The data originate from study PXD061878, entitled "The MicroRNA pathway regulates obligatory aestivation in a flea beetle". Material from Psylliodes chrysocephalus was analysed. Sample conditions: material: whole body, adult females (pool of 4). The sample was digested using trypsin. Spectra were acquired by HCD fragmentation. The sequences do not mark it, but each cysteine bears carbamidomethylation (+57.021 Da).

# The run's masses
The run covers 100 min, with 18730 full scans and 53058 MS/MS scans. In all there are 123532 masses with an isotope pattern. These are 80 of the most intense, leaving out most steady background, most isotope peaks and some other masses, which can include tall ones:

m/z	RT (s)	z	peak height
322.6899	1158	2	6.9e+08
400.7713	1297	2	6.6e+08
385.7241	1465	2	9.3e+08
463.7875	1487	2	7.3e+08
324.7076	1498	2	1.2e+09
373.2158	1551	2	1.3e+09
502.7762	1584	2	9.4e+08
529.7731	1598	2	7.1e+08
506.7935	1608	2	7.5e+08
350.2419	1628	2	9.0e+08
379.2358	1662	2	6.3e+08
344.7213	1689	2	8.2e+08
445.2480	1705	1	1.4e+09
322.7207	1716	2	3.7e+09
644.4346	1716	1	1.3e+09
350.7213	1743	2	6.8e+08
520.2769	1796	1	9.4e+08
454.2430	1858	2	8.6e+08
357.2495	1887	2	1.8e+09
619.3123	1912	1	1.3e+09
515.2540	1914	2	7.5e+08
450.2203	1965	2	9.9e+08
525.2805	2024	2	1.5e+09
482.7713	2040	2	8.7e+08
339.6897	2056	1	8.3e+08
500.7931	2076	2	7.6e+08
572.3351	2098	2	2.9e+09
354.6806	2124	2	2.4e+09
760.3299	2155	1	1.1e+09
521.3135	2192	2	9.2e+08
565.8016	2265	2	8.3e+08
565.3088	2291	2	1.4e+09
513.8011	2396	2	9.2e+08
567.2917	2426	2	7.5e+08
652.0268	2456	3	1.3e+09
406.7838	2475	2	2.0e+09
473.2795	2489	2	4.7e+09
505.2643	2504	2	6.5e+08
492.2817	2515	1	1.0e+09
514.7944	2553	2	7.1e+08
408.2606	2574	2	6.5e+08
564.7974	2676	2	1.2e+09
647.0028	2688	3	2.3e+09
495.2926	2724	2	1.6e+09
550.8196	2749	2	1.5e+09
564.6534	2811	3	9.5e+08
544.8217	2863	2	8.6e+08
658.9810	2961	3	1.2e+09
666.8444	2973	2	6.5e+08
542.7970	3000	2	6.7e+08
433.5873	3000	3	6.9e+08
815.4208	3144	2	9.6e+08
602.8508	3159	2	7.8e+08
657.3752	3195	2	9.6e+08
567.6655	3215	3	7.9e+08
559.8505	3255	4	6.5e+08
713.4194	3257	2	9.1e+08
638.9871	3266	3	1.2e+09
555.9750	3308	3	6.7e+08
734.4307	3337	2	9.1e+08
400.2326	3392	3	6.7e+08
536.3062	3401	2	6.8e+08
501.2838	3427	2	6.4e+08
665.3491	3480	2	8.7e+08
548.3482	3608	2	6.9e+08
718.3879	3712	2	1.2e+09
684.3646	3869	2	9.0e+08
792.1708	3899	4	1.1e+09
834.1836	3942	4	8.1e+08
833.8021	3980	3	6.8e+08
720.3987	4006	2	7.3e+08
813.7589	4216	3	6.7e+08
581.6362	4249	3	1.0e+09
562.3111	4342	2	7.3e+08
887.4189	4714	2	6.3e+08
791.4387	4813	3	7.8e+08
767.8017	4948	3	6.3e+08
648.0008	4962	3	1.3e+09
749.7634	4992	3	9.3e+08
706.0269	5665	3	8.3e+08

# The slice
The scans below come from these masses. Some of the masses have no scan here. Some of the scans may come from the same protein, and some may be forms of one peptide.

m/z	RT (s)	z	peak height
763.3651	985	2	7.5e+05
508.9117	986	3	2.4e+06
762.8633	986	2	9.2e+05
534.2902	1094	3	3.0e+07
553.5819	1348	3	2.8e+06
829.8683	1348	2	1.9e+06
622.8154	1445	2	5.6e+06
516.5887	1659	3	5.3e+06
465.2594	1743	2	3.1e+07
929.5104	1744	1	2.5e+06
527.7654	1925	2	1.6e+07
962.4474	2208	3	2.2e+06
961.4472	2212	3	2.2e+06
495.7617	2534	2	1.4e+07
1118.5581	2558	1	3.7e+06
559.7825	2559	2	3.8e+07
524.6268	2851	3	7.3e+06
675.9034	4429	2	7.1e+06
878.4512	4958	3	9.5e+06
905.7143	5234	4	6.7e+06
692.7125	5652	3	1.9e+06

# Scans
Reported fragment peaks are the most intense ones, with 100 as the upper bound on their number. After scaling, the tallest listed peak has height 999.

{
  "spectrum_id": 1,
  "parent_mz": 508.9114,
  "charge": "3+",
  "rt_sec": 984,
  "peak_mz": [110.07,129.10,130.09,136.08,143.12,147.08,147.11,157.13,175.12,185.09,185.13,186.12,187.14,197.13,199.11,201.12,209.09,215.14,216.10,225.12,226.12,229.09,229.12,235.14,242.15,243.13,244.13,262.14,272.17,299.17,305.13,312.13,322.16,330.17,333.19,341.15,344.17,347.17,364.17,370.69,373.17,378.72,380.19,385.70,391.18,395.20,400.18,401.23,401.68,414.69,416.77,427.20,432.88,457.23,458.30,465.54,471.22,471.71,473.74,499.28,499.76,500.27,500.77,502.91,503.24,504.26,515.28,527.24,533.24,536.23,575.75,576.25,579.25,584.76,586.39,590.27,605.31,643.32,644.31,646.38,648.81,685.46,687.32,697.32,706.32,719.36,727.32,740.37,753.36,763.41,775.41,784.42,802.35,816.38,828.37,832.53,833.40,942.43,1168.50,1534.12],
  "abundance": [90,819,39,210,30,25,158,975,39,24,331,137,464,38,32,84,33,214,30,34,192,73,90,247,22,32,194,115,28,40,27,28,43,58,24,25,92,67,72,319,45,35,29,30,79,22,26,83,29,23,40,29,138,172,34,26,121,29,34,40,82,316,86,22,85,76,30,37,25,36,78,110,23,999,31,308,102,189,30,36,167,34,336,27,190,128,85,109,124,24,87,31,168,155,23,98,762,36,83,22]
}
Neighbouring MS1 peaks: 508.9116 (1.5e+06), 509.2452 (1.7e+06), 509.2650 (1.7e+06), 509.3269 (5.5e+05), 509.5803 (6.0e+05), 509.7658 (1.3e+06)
Match: IDKPENTHGWGRD - 0.99
Peak labels:
m/z 584.76: y10(2+)
m/z 590.27: y5
m/z 706.32: y12(2+)
m/z 457.23: int. GWGR
m/z 648.81: y11(2+)
m/z 432.88: y11(3+)
m/z 471.22: y12(3+)
m/z 576.25: y10-17(2+)
m/z 110.07: immonium H
m/z 229.12: b2
m/z 727.32: y6
m/z 503.24: parent-17(3+)
m/z 201.12: a2
m/z 1168.50: y10
m/z 575.75: y10-18(2+)
m/z 364.17: y6(2+)
m/z 347.17: y3
m/z 527.24: y9-18(2+)
m/z 536.23: y9(2+)
m/z 942.43: y8
m/z 471.71: y8(2+)
m/z 697.32: y12-18(2+)
m/z 533.24: y4
m/z 341.15: int. PEN
m/z 414.69: y7(2+)
m/z 828.37: y7
m/z 502.91: parent-18(3+)

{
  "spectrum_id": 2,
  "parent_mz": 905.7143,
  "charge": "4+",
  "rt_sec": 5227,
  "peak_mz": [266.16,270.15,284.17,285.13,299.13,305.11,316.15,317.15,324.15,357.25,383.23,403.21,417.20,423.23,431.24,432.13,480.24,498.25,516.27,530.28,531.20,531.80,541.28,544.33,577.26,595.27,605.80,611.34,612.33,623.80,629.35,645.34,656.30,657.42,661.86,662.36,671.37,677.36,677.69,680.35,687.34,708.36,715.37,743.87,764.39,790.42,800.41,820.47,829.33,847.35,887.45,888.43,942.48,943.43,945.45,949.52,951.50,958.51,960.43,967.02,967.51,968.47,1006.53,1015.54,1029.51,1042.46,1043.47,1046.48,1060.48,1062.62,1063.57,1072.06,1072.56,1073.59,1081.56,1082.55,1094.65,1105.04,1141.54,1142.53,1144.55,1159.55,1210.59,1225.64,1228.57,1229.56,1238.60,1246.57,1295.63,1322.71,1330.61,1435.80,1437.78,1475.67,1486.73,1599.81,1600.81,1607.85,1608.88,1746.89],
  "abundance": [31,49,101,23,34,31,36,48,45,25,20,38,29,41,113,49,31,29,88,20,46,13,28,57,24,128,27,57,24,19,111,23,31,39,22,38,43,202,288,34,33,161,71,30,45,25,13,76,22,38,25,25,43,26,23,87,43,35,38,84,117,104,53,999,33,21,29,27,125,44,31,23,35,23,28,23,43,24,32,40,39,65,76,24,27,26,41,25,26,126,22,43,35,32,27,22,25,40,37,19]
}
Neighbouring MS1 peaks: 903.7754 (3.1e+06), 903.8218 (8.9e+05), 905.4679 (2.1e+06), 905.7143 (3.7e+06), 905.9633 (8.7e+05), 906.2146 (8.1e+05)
Match: no peptide assigned

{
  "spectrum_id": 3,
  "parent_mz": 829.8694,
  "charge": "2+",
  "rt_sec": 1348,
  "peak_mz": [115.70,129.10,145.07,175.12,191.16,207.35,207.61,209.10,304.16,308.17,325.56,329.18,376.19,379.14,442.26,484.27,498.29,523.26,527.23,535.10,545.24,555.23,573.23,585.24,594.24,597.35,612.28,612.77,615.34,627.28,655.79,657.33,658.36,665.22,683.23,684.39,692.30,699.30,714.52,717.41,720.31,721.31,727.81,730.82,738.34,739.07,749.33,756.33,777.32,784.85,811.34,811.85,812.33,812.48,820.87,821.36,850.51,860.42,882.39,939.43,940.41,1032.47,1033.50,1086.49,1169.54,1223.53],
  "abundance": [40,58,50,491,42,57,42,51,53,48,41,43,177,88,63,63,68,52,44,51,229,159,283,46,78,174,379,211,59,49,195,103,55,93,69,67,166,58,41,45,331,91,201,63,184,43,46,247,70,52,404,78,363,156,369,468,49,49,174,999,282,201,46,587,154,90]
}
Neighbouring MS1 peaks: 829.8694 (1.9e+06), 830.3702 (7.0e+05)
Match: FGGSSHFGGSSQFGGSR - 0.99
Peak labels:
m/z 939.43: y10
m/z 1086.49: y11
m/z 175.12: y1
m/z 821.36: parent-17(2+)
m/z 612.28: y12(2+)
m/z 820.87: parent-18(2+)
m/z 720.31: b7
m/z 573.23: b6
m/z 756.33: y16(2+)
m/z 545.24: a6
m/z 727.81: y15(2+)
m/z 655.79: y13(2+)
m/z 738.34: y7
m/z 376.19: y4
m/z 882.39: y9
m/z 555.23: b6-18
m/z 721.31: y7-17
m/z 1223.53: y12
m/z 777.32: b8
m/z 699.30: b15(2+)
m/z 523.26: y5
m/z 749.33: a8

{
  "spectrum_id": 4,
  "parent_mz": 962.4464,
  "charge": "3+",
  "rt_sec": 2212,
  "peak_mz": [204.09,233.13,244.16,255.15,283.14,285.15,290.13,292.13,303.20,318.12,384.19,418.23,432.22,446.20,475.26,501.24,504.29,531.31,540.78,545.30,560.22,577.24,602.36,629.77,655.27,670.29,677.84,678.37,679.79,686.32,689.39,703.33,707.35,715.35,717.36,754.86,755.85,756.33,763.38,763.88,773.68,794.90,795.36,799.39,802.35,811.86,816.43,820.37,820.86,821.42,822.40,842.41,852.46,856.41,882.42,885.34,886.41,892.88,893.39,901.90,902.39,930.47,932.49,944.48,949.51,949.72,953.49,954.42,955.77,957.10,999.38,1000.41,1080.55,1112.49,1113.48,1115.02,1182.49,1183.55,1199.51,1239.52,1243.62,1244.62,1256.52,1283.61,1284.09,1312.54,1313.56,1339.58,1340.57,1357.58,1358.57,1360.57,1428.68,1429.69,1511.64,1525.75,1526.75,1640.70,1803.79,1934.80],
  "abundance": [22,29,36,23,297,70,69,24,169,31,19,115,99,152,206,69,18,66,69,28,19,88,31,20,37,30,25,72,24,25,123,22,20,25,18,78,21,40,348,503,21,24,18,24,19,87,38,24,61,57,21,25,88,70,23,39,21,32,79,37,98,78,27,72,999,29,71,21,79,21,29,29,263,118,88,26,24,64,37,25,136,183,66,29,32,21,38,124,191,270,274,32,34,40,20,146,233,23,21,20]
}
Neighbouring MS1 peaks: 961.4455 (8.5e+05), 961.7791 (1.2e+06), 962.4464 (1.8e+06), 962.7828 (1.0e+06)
Match: WMAEHTENLSGTPGQ[Deamidated]YMPYSTTRPK via the M+2 peak - 0.70; alternatively WMAEHTEN[Deamidated]LSGTPGQYMPYSTTRPK via the M+2 peak - 0.15
Peak labels (best match):
m/z 949.51: y8
m/z 763.88: y13(2+)
m/z 1358.57: b12 iso1
m/z 1357.58: b12
m/z 1080.55: y9
m/z 1526.75: y13
m/z 475.26: y8(2+)
m/z 1340.57: b12-17
m/z 1244.62: y10 iso1
m/z 1243.62: y10
m/z 1339.58: b12-18
m/z 689.39: y6
m/z 1112.49: b9
m/z 418.23: y7-17(2+)
m/z 902.39: b16(2+)
m/z 852.46: y7
m/z 811.86: b15-18(2+)
m/z 893.39: b16-18(2+)
m/z 955.77: parent-18(3+)
m/z 754.86: y13-18(2+)
m/z 540.78: y9(2+)
m/z 290.13: a2
m/z 1256.52: b11
m/z 1183.55: y21(2+)
m/z 820.86: b15(2+)
m/z 756.33: b6
m/z 1429.69: y12
m/z 885.34: b7
m/z 655.27: b5
m/z 1199.51: b10
m/z 244.16: y2
m/z 1360.57: b24-17(2+)
m/z 602.36: y5
m/z 318.12: b2
m/z 670.29: b12-18(2+)
m/z 1283.61: y23(2+)
m/z 932.49: y8-17
m/z 1115.02: y20(2+)
m/z 715.35: y12(2+)
m/z 1239.52: b11-17
m/z 677.84: y11-18(2+)
m/z 1182.49: b10-17
m/z 1640.70: b15
m/z 1803.79: b16
m/z 886.41: y16(2+)
m/z 1934.80: b17
m/z 1511.64: b14

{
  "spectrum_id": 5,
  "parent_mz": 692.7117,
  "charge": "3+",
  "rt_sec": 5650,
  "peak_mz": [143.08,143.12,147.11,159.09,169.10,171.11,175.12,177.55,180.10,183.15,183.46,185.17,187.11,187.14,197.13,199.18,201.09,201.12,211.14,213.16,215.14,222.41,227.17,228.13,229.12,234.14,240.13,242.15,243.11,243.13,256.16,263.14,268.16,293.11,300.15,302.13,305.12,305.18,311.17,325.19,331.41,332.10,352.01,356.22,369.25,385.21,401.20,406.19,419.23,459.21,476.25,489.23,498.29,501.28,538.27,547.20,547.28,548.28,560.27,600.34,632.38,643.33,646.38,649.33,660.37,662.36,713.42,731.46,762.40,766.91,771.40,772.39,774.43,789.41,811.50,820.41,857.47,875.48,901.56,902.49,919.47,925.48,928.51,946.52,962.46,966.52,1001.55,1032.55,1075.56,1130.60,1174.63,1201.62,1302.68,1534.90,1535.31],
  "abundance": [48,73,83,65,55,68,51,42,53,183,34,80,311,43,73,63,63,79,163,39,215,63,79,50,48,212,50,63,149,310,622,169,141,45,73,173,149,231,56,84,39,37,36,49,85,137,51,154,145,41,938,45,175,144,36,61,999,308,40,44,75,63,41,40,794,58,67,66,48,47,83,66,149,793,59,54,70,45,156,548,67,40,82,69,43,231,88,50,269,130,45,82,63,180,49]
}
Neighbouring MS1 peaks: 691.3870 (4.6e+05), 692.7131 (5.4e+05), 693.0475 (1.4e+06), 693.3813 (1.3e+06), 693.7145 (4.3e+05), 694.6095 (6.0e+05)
Match: AAILEYLTAEVLELAGNASK - 0.99
Peak labels:
m/z 547.28: y6
m/z 476.25: y5
m/z 660.37: y7
m/z 789.41: y8
m/z 256.16: b3
m/z 902.49: y9
m/z 243.13: int. LE
m/z 1075.56: b10
m/z 305.18: y3
m/z 215.14: int. LT
m/z 234.14: y2
m/z 498.29: b5
m/z 302.13: int. TAE
m/z 406.19: int. LEY
m/z 774.43: b7
m/z 243.11: int. AGN
m/z 419.23: y4
m/z 501.28: y10(2+)
m/z 1130.60: y11
m/z 1001.55: y10
m/z 369.25: b4
m/z 771.40: y8-18
m/z 147.11: y1
m/z 928.51: b9-18
m/z 1201.62: y12
m/z 185.17: int. VL-28
m/z 201.12: int. EV-28
m/z 227.17: int. IL
m/z 197.13: int. LT-18
m/z 300.15: int. AEV
m/z 857.47: b8-18
m/z 946.52: b9
m/z 772.39: y8-17
m/z 242.15: int. LAG
m/z 1302.68: y13
m/z 201.09: int. AE
m/z 643.33: y13-17(2+)
m/z 199.18: int. IL-28
m/z 401.20: int. TAEV
m/z 143.08: b2
m/z 229.12: int. EV
m/z 875.48: b8
m/z 1174.63: b11
m/z 293.11: int. EY
m/z 187.14: int. LT-28
m/z 459.21: y5-17
m/z 213.16: int. VL

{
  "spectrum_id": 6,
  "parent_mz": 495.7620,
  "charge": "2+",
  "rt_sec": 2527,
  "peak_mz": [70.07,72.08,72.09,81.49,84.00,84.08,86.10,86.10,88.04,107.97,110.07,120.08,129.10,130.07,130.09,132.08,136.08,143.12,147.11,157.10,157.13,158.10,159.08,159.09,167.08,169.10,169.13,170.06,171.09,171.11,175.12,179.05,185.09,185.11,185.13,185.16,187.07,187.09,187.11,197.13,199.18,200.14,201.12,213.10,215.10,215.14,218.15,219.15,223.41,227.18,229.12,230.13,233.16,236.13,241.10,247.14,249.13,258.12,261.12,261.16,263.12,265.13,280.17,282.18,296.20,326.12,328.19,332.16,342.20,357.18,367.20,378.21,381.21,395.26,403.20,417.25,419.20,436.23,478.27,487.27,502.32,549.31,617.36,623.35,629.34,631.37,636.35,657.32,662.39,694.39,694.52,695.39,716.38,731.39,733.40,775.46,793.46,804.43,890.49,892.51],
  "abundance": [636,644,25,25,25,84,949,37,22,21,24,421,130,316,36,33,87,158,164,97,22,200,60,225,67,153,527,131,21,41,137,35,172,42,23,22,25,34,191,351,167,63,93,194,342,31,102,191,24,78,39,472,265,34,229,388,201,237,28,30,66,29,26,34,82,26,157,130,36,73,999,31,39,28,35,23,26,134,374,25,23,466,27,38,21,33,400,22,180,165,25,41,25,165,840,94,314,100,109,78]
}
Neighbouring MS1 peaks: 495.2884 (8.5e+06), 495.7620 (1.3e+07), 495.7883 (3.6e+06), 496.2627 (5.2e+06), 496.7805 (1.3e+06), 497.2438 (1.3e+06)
Match: WAPSIFNR - 0.99
Peak labels:
m/z 367.20: y6(2+)
m/z 86.10: immonium L/I
m/z 733.40: y6
m/z 70.07: immonium P
m/z 230.13: a2
m/z 120.08: immonium F
m/z 636.35: y5
m/z 233.16: int. IF-28
m/z 258.12: b2
m/z 159.09: immonium W
m/z 185.09: int. PS
m/z 169.10: int. AP
m/z 175.12: y1
m/z 436.23: y3
m/z 804.43: y7
m/z 157.10: int. PS-28
m/z 201.12: int. SI
m/z 167.08: int. PS-18
m/z 261.16: int. IF
m/z 419.20: y3-17

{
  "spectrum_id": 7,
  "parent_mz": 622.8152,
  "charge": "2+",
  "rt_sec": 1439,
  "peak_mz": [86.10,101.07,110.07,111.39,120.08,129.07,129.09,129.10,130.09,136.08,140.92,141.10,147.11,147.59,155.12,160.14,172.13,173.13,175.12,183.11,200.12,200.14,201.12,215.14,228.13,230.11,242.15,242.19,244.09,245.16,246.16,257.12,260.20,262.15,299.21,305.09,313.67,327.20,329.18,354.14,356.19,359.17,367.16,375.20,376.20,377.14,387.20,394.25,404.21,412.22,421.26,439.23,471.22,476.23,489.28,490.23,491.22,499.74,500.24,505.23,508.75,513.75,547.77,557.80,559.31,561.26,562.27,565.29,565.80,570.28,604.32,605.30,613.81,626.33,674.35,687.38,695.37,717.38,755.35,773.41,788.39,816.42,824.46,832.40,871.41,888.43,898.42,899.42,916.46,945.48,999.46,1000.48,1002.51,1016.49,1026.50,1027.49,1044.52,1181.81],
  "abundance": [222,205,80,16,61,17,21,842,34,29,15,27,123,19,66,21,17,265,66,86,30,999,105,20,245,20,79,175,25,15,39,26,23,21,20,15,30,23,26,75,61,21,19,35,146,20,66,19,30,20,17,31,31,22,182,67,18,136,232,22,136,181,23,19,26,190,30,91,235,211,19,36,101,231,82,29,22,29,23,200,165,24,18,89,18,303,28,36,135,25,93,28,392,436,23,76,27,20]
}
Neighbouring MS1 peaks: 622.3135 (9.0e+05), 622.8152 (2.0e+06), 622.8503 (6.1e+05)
Match: SLQQNLADEAR - 0.99
Peak labels:
m/z 173.13: a2
m/z 86.10: immonium L/I
m/z 101.07: immonium Q
m/z 561.26: y5
m/z 513.75: y9-18(2+)
m/z 788.39: y7
m/z 916.46: y8
m/z 201.12: b2
m/z 613.81: parent-18(2+)
m/z 183.11: b2-18
m/z 674.35: y6
m/z 490.23: y4
m/z 175.12: y1
m/z 246.16: y2
m/z 899.42: y8-17
m/z 375.20: y3
m/z 439.23: b4-18
m/z 1044.52: y9
m/z 329.18: b3
m/z 1026.50: y9-18
Another precursor seems to contribute: NIQDFHINSR (2+, m/z 622.31): b2 228.13, y2 262.15, b3 356.19, y3 376.20, b4 471.22, y4 489.28, y5 626.33, b6 755.35, y6 773.41, y7 888.43, y8 1016.49

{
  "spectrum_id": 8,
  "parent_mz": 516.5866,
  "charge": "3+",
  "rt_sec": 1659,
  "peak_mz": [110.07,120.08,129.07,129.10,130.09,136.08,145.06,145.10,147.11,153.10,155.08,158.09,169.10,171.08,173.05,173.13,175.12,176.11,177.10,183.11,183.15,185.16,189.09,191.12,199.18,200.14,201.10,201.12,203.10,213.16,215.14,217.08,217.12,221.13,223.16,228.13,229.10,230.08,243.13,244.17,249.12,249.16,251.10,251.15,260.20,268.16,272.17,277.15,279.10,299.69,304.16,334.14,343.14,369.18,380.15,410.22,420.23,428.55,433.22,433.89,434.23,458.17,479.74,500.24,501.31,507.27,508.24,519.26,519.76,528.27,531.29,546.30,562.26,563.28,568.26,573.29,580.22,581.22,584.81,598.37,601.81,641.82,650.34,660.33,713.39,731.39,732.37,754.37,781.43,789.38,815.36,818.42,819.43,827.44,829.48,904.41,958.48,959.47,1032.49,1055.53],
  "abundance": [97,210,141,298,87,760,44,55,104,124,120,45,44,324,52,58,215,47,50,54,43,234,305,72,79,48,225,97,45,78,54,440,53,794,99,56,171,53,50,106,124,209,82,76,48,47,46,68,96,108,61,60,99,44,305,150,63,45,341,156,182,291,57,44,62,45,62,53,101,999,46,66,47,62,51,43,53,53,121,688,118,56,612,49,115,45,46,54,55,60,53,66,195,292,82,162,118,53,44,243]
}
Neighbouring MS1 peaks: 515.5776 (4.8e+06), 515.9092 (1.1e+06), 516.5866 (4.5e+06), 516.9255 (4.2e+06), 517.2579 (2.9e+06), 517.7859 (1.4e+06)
Match: TDYLPMNDPTRPK - 0.99
Peak labels:
m/z 528.27: y9(2+)
m/z 136.08: immonium Y
m/z 598.37: y5
m/z 217.08: b2
m/z 380.15: b3
m/z 189.09: a2
m/z 129.10: y1-18
m/z 827.44: y7
m/z 458.17: int. PMND
m/z 1055.53: y9
m/z 584.81: y10(2+)
m/z 958.48: y8
m/z 713.39: y6
m/z 299.69: y5(2+)
m/z 244.17: y2
m/z 147.11: y1
m/z 519.76: y9-17(2+)
m/z 343.14: int. PMN
m/z 130.09: y1-17
m/z 501.31: y4
m/z 479.74: y8(2+)
m/z 519.26: y9-18(2+)

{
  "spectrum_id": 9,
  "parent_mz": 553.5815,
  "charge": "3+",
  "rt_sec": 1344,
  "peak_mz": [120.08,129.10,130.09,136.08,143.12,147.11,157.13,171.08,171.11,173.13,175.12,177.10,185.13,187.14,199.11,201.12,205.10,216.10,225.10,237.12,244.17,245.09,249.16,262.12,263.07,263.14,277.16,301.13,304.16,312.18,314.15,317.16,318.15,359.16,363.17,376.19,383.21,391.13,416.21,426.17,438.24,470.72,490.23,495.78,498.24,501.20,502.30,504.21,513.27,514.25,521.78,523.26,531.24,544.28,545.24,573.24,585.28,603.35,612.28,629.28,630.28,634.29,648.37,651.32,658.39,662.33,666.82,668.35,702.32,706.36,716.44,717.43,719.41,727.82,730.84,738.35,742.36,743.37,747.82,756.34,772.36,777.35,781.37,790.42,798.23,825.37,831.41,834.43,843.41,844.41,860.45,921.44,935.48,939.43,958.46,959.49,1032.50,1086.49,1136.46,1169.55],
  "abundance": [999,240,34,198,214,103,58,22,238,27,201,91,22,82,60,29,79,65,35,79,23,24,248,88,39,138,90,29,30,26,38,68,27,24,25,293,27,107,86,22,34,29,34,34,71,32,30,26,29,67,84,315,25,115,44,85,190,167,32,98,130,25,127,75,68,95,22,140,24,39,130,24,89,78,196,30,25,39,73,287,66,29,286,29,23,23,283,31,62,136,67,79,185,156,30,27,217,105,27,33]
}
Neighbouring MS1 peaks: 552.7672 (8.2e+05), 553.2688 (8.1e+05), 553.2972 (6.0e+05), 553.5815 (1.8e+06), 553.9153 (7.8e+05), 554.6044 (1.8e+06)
Same neutral mass as scan 3, at another charge and at about the same time. Shared peaks include scan 3's y4, y5, y7, y10, y11, y12(2+), y15(2+) and y16(2+).
Match: FGGSSHFGGSSQFGGSR - 0.99
Peak labels:
m/z 120.08: immonium F
m/z 523.26: y5
m/z 376.19: y4
m/z 756.34: y16(2+)
m/z 175.12: y1
m/z 939.43: y10
m/z 1086.49: y11
m/z 177.10: a2
m/z 262.12: b3
m/z 573.24: b6
m/z 205.10: b2
m/z 921.44: y10-18
m/z 727.82: y15(2+)
m/z 651.32: y6
m/z 747.82: y16-17(2+)
m/z 317.16: y6-18(2+)
m/z 612.28: y12(2+)
m/z 738.35: y7
m/z 777.35: b8
m/z 1136.46: b12
m/z 634.29: y6-17
m/z 363.17: int. SQF
m/z 359.16: y4-17

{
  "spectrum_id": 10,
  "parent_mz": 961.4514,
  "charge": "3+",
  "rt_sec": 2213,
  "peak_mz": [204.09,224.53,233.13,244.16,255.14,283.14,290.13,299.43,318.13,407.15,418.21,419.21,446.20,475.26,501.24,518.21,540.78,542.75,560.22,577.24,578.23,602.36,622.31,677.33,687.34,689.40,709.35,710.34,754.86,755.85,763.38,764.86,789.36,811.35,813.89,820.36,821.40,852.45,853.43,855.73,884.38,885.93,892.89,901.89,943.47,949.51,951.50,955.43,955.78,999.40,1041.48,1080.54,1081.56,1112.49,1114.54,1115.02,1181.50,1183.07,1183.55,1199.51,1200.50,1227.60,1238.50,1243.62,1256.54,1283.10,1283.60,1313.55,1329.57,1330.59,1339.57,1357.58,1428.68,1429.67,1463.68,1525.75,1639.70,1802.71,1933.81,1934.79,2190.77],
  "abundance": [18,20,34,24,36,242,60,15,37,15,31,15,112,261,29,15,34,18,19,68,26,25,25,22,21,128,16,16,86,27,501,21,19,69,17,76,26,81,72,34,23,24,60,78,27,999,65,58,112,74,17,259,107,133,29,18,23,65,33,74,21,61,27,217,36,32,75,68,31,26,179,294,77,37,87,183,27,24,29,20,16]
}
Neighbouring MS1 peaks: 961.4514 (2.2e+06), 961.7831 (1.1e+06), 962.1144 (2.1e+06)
Match: WMAEHTENLSGTPGQYMPYSTTRPK - 0.90
Peak labels:
m/z 949.51: y8
m/z 763.38: y13(2+)
m/z 1357.58: b12
m/z 475.26: y8(2+)
m/z 1080.54: y9
m/z 283.14: int. PGQ
m/z 1243.62: y10
m/z 1525.75: y13
m/z 1339.57: b12-18
m/z 1112.49: b9
m/z 689.40: y6
m/z 446.20: int. PGQY
m/z 955.78: parent-17(3+)
m/z 754.86: y13-17(2+)
m/z 852.45: y7
m/z 901.89: b16(2+)
m/z 1428.68: y12
m/z 820.36: b15(2+)
m/z 1283.60: y23(2+) iso1
m/z 1199.51: b10
m/z 999.40: b8
m/z 811.35: b15-18(2+)
m/z 577.24: int. PGQYM
m/z 1183.07: y21(2+)
m/z 892.89: b16-18(2+)
m/z 290.13: a2
m/z 955.43: parent-18(3+)
m/z 318.13: b2
m/z 1256.54: b11
m/z 540.78: y9(2+)
m/z 855.73: y23(3+)
m/z 1283.10: y23(2+)
m/z 1933.81: b17
m/z 1114.54: y20(2+)
m/z 1238.50: b11-18
m/z 1639.70: b15
m/z 602.36: y5
m/z 622.31: y10(2+)
m/z 244.16: y2
m/z 885.93: y16(2+)
m/z 1181.50: b10-18
m/z 677.33: y11-18(2+)
m/z 813.89: y14(2+)
m/z 518.21: b4

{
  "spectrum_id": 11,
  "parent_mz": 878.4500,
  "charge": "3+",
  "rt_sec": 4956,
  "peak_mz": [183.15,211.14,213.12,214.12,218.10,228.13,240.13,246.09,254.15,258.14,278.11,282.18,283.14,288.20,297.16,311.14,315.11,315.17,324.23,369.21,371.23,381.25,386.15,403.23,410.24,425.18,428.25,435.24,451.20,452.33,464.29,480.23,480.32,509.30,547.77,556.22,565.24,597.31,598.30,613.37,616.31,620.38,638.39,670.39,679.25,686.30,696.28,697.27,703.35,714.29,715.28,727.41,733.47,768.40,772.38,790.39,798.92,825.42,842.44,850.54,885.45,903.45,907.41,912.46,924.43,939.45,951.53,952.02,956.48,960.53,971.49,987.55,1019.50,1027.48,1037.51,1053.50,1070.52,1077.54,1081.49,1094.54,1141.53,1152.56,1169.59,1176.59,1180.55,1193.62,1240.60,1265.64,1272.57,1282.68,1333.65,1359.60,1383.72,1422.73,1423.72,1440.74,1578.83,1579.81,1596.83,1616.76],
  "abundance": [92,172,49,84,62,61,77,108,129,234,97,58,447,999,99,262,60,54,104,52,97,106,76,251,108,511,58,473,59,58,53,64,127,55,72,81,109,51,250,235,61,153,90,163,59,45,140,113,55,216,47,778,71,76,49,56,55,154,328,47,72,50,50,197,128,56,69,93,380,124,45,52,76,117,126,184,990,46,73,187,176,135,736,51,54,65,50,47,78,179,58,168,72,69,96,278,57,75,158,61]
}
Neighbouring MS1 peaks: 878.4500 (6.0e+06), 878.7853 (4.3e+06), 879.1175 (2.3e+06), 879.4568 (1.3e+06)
Match: FYNMSAPLIGVGTLVNNDGGPLDLR - 0.99
Peak labels:
m/z 288.20: y2
m/z 1070.52: y10
m/z 727.41: y7
m/z 1169.59: y11
m/z 425.18: b3
m/z 283.14: a2
m/z 956.48: y9
m/z 842.44: y8
m/z 1440.74: y14
m/z 311.14: b2
m/z 403.23: y3
m/z 613.37: y5
m/z 258.14: int. VGT
m/z 714.29: b6
m/z 1094.54: b10
m/z 1053.50: y10-17
m/z 1282.68: y12
m/z 211.14: int. PL
m/z 670.39: y6
m/z 1596.83: y16
m/z 696.28: b6-18
m/z 1152.56: y11-17
m/z 924.43: b8
m/z 480.32: int. PLIGV
m/z 1037.51: b9
m/z 960.53: y19(2+)
m/z 697.27: b6-17
m/z 246.09: int. NM
m/z 381.25: int. PLIG
m/z 324.23: int. PLI
m/z 371.23: int. VGTL
m/z 278.11: int. YN
m/z 1423.72: y14-17
m/z 952.02: y19-17(2+)
m/z 183.15: int. PL-28
m/z 214.12: int. VN
m/z 556.22: b4
m/z 240.13: int. VGT-18
m/z 1019.50: b9-18
m/z 1579.81: y16-17
m/z 1383.72: y13
m/z 1422.73: y14-18
m/z 951.53: y19-18(2+)
m/z 218.10: int. NM-28
m/z 1333.65: b13-18
m/z 282.18: int. APL
m/z 1578.83: y16-18
m/z 939.45: y9-17
m/z 798.92: y16(2+)
m/z 315.17: int. GVGT
m/z 369.21: int. SAPL
m/z 907.41: b8-17
m/z 1265.64: y12-17

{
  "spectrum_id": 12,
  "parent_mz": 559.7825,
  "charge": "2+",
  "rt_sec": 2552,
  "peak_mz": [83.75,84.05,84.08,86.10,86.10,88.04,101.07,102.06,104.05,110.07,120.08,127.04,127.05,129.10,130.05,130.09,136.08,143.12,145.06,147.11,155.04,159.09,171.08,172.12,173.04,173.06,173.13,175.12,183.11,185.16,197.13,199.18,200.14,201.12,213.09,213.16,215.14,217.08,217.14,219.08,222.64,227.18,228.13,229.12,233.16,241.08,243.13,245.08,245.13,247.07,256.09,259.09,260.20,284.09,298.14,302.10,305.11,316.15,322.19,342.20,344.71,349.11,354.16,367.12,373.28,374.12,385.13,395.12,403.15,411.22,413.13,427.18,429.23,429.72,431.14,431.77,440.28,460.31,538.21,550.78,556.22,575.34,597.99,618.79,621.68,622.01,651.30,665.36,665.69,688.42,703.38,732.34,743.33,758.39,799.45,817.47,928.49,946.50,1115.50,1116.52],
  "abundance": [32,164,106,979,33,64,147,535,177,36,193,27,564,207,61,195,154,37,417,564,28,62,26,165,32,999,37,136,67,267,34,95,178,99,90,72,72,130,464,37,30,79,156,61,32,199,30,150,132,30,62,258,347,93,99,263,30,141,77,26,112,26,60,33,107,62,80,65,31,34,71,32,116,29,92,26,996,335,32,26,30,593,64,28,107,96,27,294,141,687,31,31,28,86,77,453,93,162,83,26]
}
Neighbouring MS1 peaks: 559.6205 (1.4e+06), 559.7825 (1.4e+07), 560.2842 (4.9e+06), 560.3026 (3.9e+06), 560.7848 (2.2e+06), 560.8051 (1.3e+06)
Match: GDEELDSLIK - 0.99
Peak labels:
m/z 173.06: b2
m/z 86.10: immonium L/I
m/z 688.42: y6
m/z 575.34: y5
m/z 147.11: y1
m/z 102.06: immonium E
m/z 817.47: y7
m/z 145.06: a2
m/z 260.20: y2
m/z 460.31: y4
m/z 302.10: b3
m/z 259.09: int. EE
m/z 129.10: y1-18
m/z 241.08: int. EE-18
m/z 130.09: y1-17
m/z 84.05: immonium E-18
m/z 946.50: y8
m/z 245.08: int. DE
m/z 316.15: int. LDS
m/z 217.08: int. DE-28
m/z 429.23: int. LDSL
m/z 344.71: y6(2+)
m/z 373.28: y3
m/z 84.08: immonium K-17
m/z 201.12: int. SL
m/z 298.14: int. LDS-18
m/z 199.18: int. LI-28
m/z 284.09: b3-18
m/z 928.49: y8-18
m/z 431.14: b4
m/z 227.18: int. LI
m/z 799.45: y7-18
m/z 215.14: int. EL-28
m/z 413.13: b4-18
m/z 183.11: int. SL-18
m/z 88.04: immonium D
m/z 374.12: int. DEE
m/z 229.12: int. LD
m/z 173.13: int. SL-28
m/z 403.15: a4
m/z 243.13: int. EL
m/z 155.04: b2-18
m/z 550.78: parent-18(2+)

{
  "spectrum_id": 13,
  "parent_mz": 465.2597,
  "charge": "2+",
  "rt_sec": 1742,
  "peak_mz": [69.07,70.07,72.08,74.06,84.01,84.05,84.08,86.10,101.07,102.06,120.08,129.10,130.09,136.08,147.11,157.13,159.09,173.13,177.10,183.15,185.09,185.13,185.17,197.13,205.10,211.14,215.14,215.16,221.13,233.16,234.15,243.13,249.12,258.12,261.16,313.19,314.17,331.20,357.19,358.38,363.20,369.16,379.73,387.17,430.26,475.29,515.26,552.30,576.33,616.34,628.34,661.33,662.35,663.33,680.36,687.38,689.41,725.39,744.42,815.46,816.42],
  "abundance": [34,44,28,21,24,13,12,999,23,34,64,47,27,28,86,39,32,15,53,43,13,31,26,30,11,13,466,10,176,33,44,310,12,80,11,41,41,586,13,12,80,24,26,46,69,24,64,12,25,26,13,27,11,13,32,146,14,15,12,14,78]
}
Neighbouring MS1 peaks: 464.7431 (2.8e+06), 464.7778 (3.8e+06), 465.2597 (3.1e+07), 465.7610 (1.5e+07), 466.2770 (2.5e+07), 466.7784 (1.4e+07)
Match: IEAWVPSK - 0.99
Peak labels:
m/z 86.10: immonium L/I
m/z 331.20: y3
m/z 215.14: a2
m/z 243.13: b2
m/z 687.38: y6
m/z 147.11: y1
m/z 258.12: int. AW
m/z 816.42: y7
m/z 430.26: y4
m/z 129.10: y1-18
m/z 387.17: int. EAW
m/z 70.07: immonium P
m/z 234.15: y2
m/z 314.17: b3
m/z 313.19: y3-18
m/z 102.06: immonium E
m/z 159.09: immonium W
m/z 197.13: int. VP
m/z 72.08: immonium V
m/z 130.09: y1-17
m/z 616.34: y5
m/z 369.16: int. EAW-18
m/z 357.19: int. AWV
m/z 84.05: immonium E-18
m/z 185.09: int. PS
m/z 84.08: immonium K-17

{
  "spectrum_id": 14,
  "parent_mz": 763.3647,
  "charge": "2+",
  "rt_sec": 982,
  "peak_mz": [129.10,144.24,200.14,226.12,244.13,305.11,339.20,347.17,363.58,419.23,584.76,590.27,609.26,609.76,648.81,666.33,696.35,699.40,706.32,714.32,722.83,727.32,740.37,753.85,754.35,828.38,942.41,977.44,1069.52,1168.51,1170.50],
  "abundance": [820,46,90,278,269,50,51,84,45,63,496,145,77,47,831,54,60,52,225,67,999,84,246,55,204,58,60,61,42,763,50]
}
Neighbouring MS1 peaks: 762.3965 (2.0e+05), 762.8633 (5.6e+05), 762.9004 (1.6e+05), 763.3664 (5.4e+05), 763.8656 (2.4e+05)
Match: IDKPENTHGWGRD via the M+1 peak - 0.99
Peak labels:
m/z 648.81: y11(2+)
m/z 1168.51: y10
m/z 584.76: y10(2+)
m/z 244.13: int. DK
m/z 706.32: y12(2+)
m/z 754.35: parent-17(2+)
m/z 590.27: y5
m/z 727.32: y6
m/z 347.17: y3
m/z 942.41: y8
m/z 696.35: b12(2+)
m/z 828.38: y7
m/z 753.85: parent-18(2+)
m/z 339.20: b3-18

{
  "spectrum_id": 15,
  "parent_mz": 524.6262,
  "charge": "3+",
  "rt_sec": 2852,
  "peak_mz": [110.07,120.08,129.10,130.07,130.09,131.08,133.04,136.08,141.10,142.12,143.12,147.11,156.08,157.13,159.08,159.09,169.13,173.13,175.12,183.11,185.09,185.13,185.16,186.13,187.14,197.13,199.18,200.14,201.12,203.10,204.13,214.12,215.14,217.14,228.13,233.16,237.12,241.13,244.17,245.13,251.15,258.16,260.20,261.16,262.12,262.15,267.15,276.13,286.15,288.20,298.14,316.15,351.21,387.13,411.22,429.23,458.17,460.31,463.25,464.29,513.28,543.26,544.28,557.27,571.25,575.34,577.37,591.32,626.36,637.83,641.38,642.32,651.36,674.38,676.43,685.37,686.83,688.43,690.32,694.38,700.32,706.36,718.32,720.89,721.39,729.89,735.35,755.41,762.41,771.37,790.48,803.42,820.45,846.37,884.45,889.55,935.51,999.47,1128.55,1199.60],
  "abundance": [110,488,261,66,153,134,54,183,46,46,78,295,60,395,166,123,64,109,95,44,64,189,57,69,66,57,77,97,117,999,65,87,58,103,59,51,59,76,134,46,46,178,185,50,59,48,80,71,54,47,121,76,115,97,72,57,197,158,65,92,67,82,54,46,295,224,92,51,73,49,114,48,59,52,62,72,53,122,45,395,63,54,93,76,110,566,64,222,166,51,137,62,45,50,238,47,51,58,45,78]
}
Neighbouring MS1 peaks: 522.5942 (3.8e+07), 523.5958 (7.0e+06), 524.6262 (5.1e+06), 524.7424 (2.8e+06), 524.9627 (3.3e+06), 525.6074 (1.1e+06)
Compared with scan 12, the neutral mass is about 453.31 Da heavier. Recurring here: scan 12's y1, y2, y4, y5 and y6. Moved by the same mass: scan 12's b2 to 626.36 (b6 here), b3 to 755.41 (b7 here), b4 to 884.45 (b8 here).
Match: LAIRGDEELDSLIK - 0.99
Peak labels:
m/z 729.89: y13(2+)
m/z 157.13: a2
m/z 694.38: y12(2+)
m/z 147.11: y1
m/z 129.10: y1-18
m/z 884.45: b8
m/z 575.34: y5
m/z 755.41: b7
m/z 185.13: b2
m/z 260.20: y2
m/z 460.31: y4
m/z 130.09: y1-17
m/z 688.43: y6
m/z 298.14: int. LDS-18
m/z 721.39: y13-17(2+)
m/z 1199.60: b11
m/z 316.15: int. LDS
m/z 720.89: y13-18(2+)
m/z 626.36: b6
m/z 685.37: y12-18(2+)
m/z 187.14: y3(2+)
m/z 429.23: int. LDSL
m/z 637.83: y11(2+)

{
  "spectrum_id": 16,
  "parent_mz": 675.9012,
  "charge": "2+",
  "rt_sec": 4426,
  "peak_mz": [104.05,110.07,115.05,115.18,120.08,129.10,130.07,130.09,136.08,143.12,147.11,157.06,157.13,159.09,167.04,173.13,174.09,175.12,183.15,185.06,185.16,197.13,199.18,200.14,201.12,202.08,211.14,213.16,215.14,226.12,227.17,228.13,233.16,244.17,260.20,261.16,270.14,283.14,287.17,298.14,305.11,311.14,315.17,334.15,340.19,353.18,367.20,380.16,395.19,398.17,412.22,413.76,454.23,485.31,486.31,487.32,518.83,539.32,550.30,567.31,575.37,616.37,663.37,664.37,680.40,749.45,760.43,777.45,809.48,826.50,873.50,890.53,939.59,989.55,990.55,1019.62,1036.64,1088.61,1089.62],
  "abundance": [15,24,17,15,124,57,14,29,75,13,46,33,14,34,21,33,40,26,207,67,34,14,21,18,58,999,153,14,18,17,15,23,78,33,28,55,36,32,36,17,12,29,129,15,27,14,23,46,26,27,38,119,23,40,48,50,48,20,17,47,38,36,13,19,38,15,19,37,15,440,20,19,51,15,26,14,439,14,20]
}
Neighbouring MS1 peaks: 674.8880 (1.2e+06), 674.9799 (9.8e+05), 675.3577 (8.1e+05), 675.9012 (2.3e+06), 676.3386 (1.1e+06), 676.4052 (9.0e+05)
Match: SNLPLPLENLLK - 0.99
Peak labels:
m/z 202.08: b2
m/z 826.50: y7
m/z 1036.64: y9
m/z 183.15: int. LP-28
m/z 211.14: int. LP
m/z 315.17: b3
m/z 413.76: y7(2+)
m/z 185.06: b2-17
m/z 129.10: y1-18
m/z 939.59: y8
m/z 487.32: y4
m/z 518.83: y9(2+)
m/z 567.31: int. PLENL
m/z 147.11: y1
m/z 174.09: a2
m/z 680.40: int. PLENLL
m/z 412.22: b4
m/z 575.37: y10(2+)
m/z 616.37: y5
m/z 287.17: a3
m/z 130.09: y1-17
m/z 260.20: y2
m/z 340.19: int. PLE
m/z 395.19: b4-17
m/z 454.23: int. PLEN
m/z 228.13: int. NL
m/z 199.18: int. LL-28
m/z 664.37: int. PLPLEN
m/z 200.14: int. NL-28
m/z 298.14: b3-17
m/z 809.48: y7-17
m/z 227.17: int. LL
m/z 1019.62: y9-17

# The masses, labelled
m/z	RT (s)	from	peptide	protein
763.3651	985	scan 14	IDKPENTHGWGRD via the M+1 peak	DUF1907 domain-containing protein (A0A9P0D0Y3)
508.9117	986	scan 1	IDKPENTHGWGRD	DUF1907 domain-containing protein (A0A9P0D0Y3)
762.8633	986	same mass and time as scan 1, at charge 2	IDKPENTHGWGRD	DUF1907 domain-containing protein (A0A9P0D0Y3)
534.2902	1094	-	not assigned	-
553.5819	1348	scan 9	FGGSSHFGGSSQFGGSR	Uncharacterized protein (A0A9P0GA88)
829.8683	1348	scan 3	FGGSSHFGGSSQFGGSR	Uncharacterized protein (A0A9P0GA88)
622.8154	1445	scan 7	SLQQNLADEAR	Uncharacterized protein (A0A9P0GA88)
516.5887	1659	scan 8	TDYLPMNDPTRPK	NADH dehydrogenase [ubiquinone] 1 alpha subcomplex subunit 12 (A0A9P0D4X7)
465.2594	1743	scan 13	IEAWVPSK	NADH dehydrogenase [ubiquinone] 1 alpha subcomplex subunit 12 (A0A9P0D4X7)
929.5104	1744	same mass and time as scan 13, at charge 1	IEAWVPSK	NADH dehydrogenase [ubiquinone] 1 alpha subcomplex subunit 12 (A0A9P0D4X7)
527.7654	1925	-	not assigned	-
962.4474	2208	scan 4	WMAEHTENLSGTPGQ[Deamidated]YMPYSTTRPK via the M+2 peak (uncertain)	NADH dehydrogenase [ubiquinone] 1 alpha subcomplex subunit 12 (A0A9P0D4X7)
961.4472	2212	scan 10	WMAEHTENLSGTPGQYMPYSTTRPK	NADH dehydrogenase [ubiquinone] 1 alpha subcomplex subunit 12 (A0A9P0D4X7)
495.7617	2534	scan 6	WAPSIFNR	Mitochondrial import inner membrane translocase subunit TIM50 (A0A9P0GBG5)
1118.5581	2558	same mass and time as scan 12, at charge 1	GDEELDSLIK	Histone H2A (A0A9P0CK76)
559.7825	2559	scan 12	GDEELDSLIK	Histone H2A (A0A9P0CK76)
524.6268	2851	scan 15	LAIRGDEELDSLIK	Histone H2A (A0A9P0CK76)
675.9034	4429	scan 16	SNLPLPLENLLK	Mitochondrial import inner membrane translocase subunit TIM50 (A0A9P0GBG5)
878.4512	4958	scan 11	FYNMSAPLIGVGTLVNNDGGPLDLR	DUF1907 domain-containing protein (A0A9P0D0Y3)
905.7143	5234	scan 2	not assigned	-
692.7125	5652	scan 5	AAILEYLTAEVLELAGNASK	Histone H2A (A0A9P0CK76)

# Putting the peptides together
- Scans 1, 11 and 14: 2 peptides of DUF1907 domain-containing protein (PSYICH_LOCUS12050, A0A9P0D0Y3). These scans cover residues 260-284 and 324-336 of its 336 residues.
- Scans 3, 7 and 9: 2 peptides of Uncharacterized protein (PSYICH_LOCUS7431, A0A9P0GA88). These scans cover residues 148-158 and 175-191 of its 233 residues.
- Scans 4, 8, 10 and 13: 3 peptides of NADH dehydrogenase [ubiquinone] 1 alpha subcomplex subunit 12 (PSYICH_LOCUS12754, A0A9P0D4X7). These scans cover residues 93-105 and 108-140 of its 142 residues.
- Scans 5, 12 and 15: 3 peptides of Histone H2A (PSYICH_LOCUS6061, A0A9P0CK76). These scans cover residues 56-75 and 89-102 of its 129 residues.
- Scans 6 and 16: 2 peptides of Mitochondrial import inner membrane translocase subunit TIM50 (PSYICH_LOCUS4336, A0A9P0GBG5). These scans cover residues 54-65 and 367-374 of its 377 residues.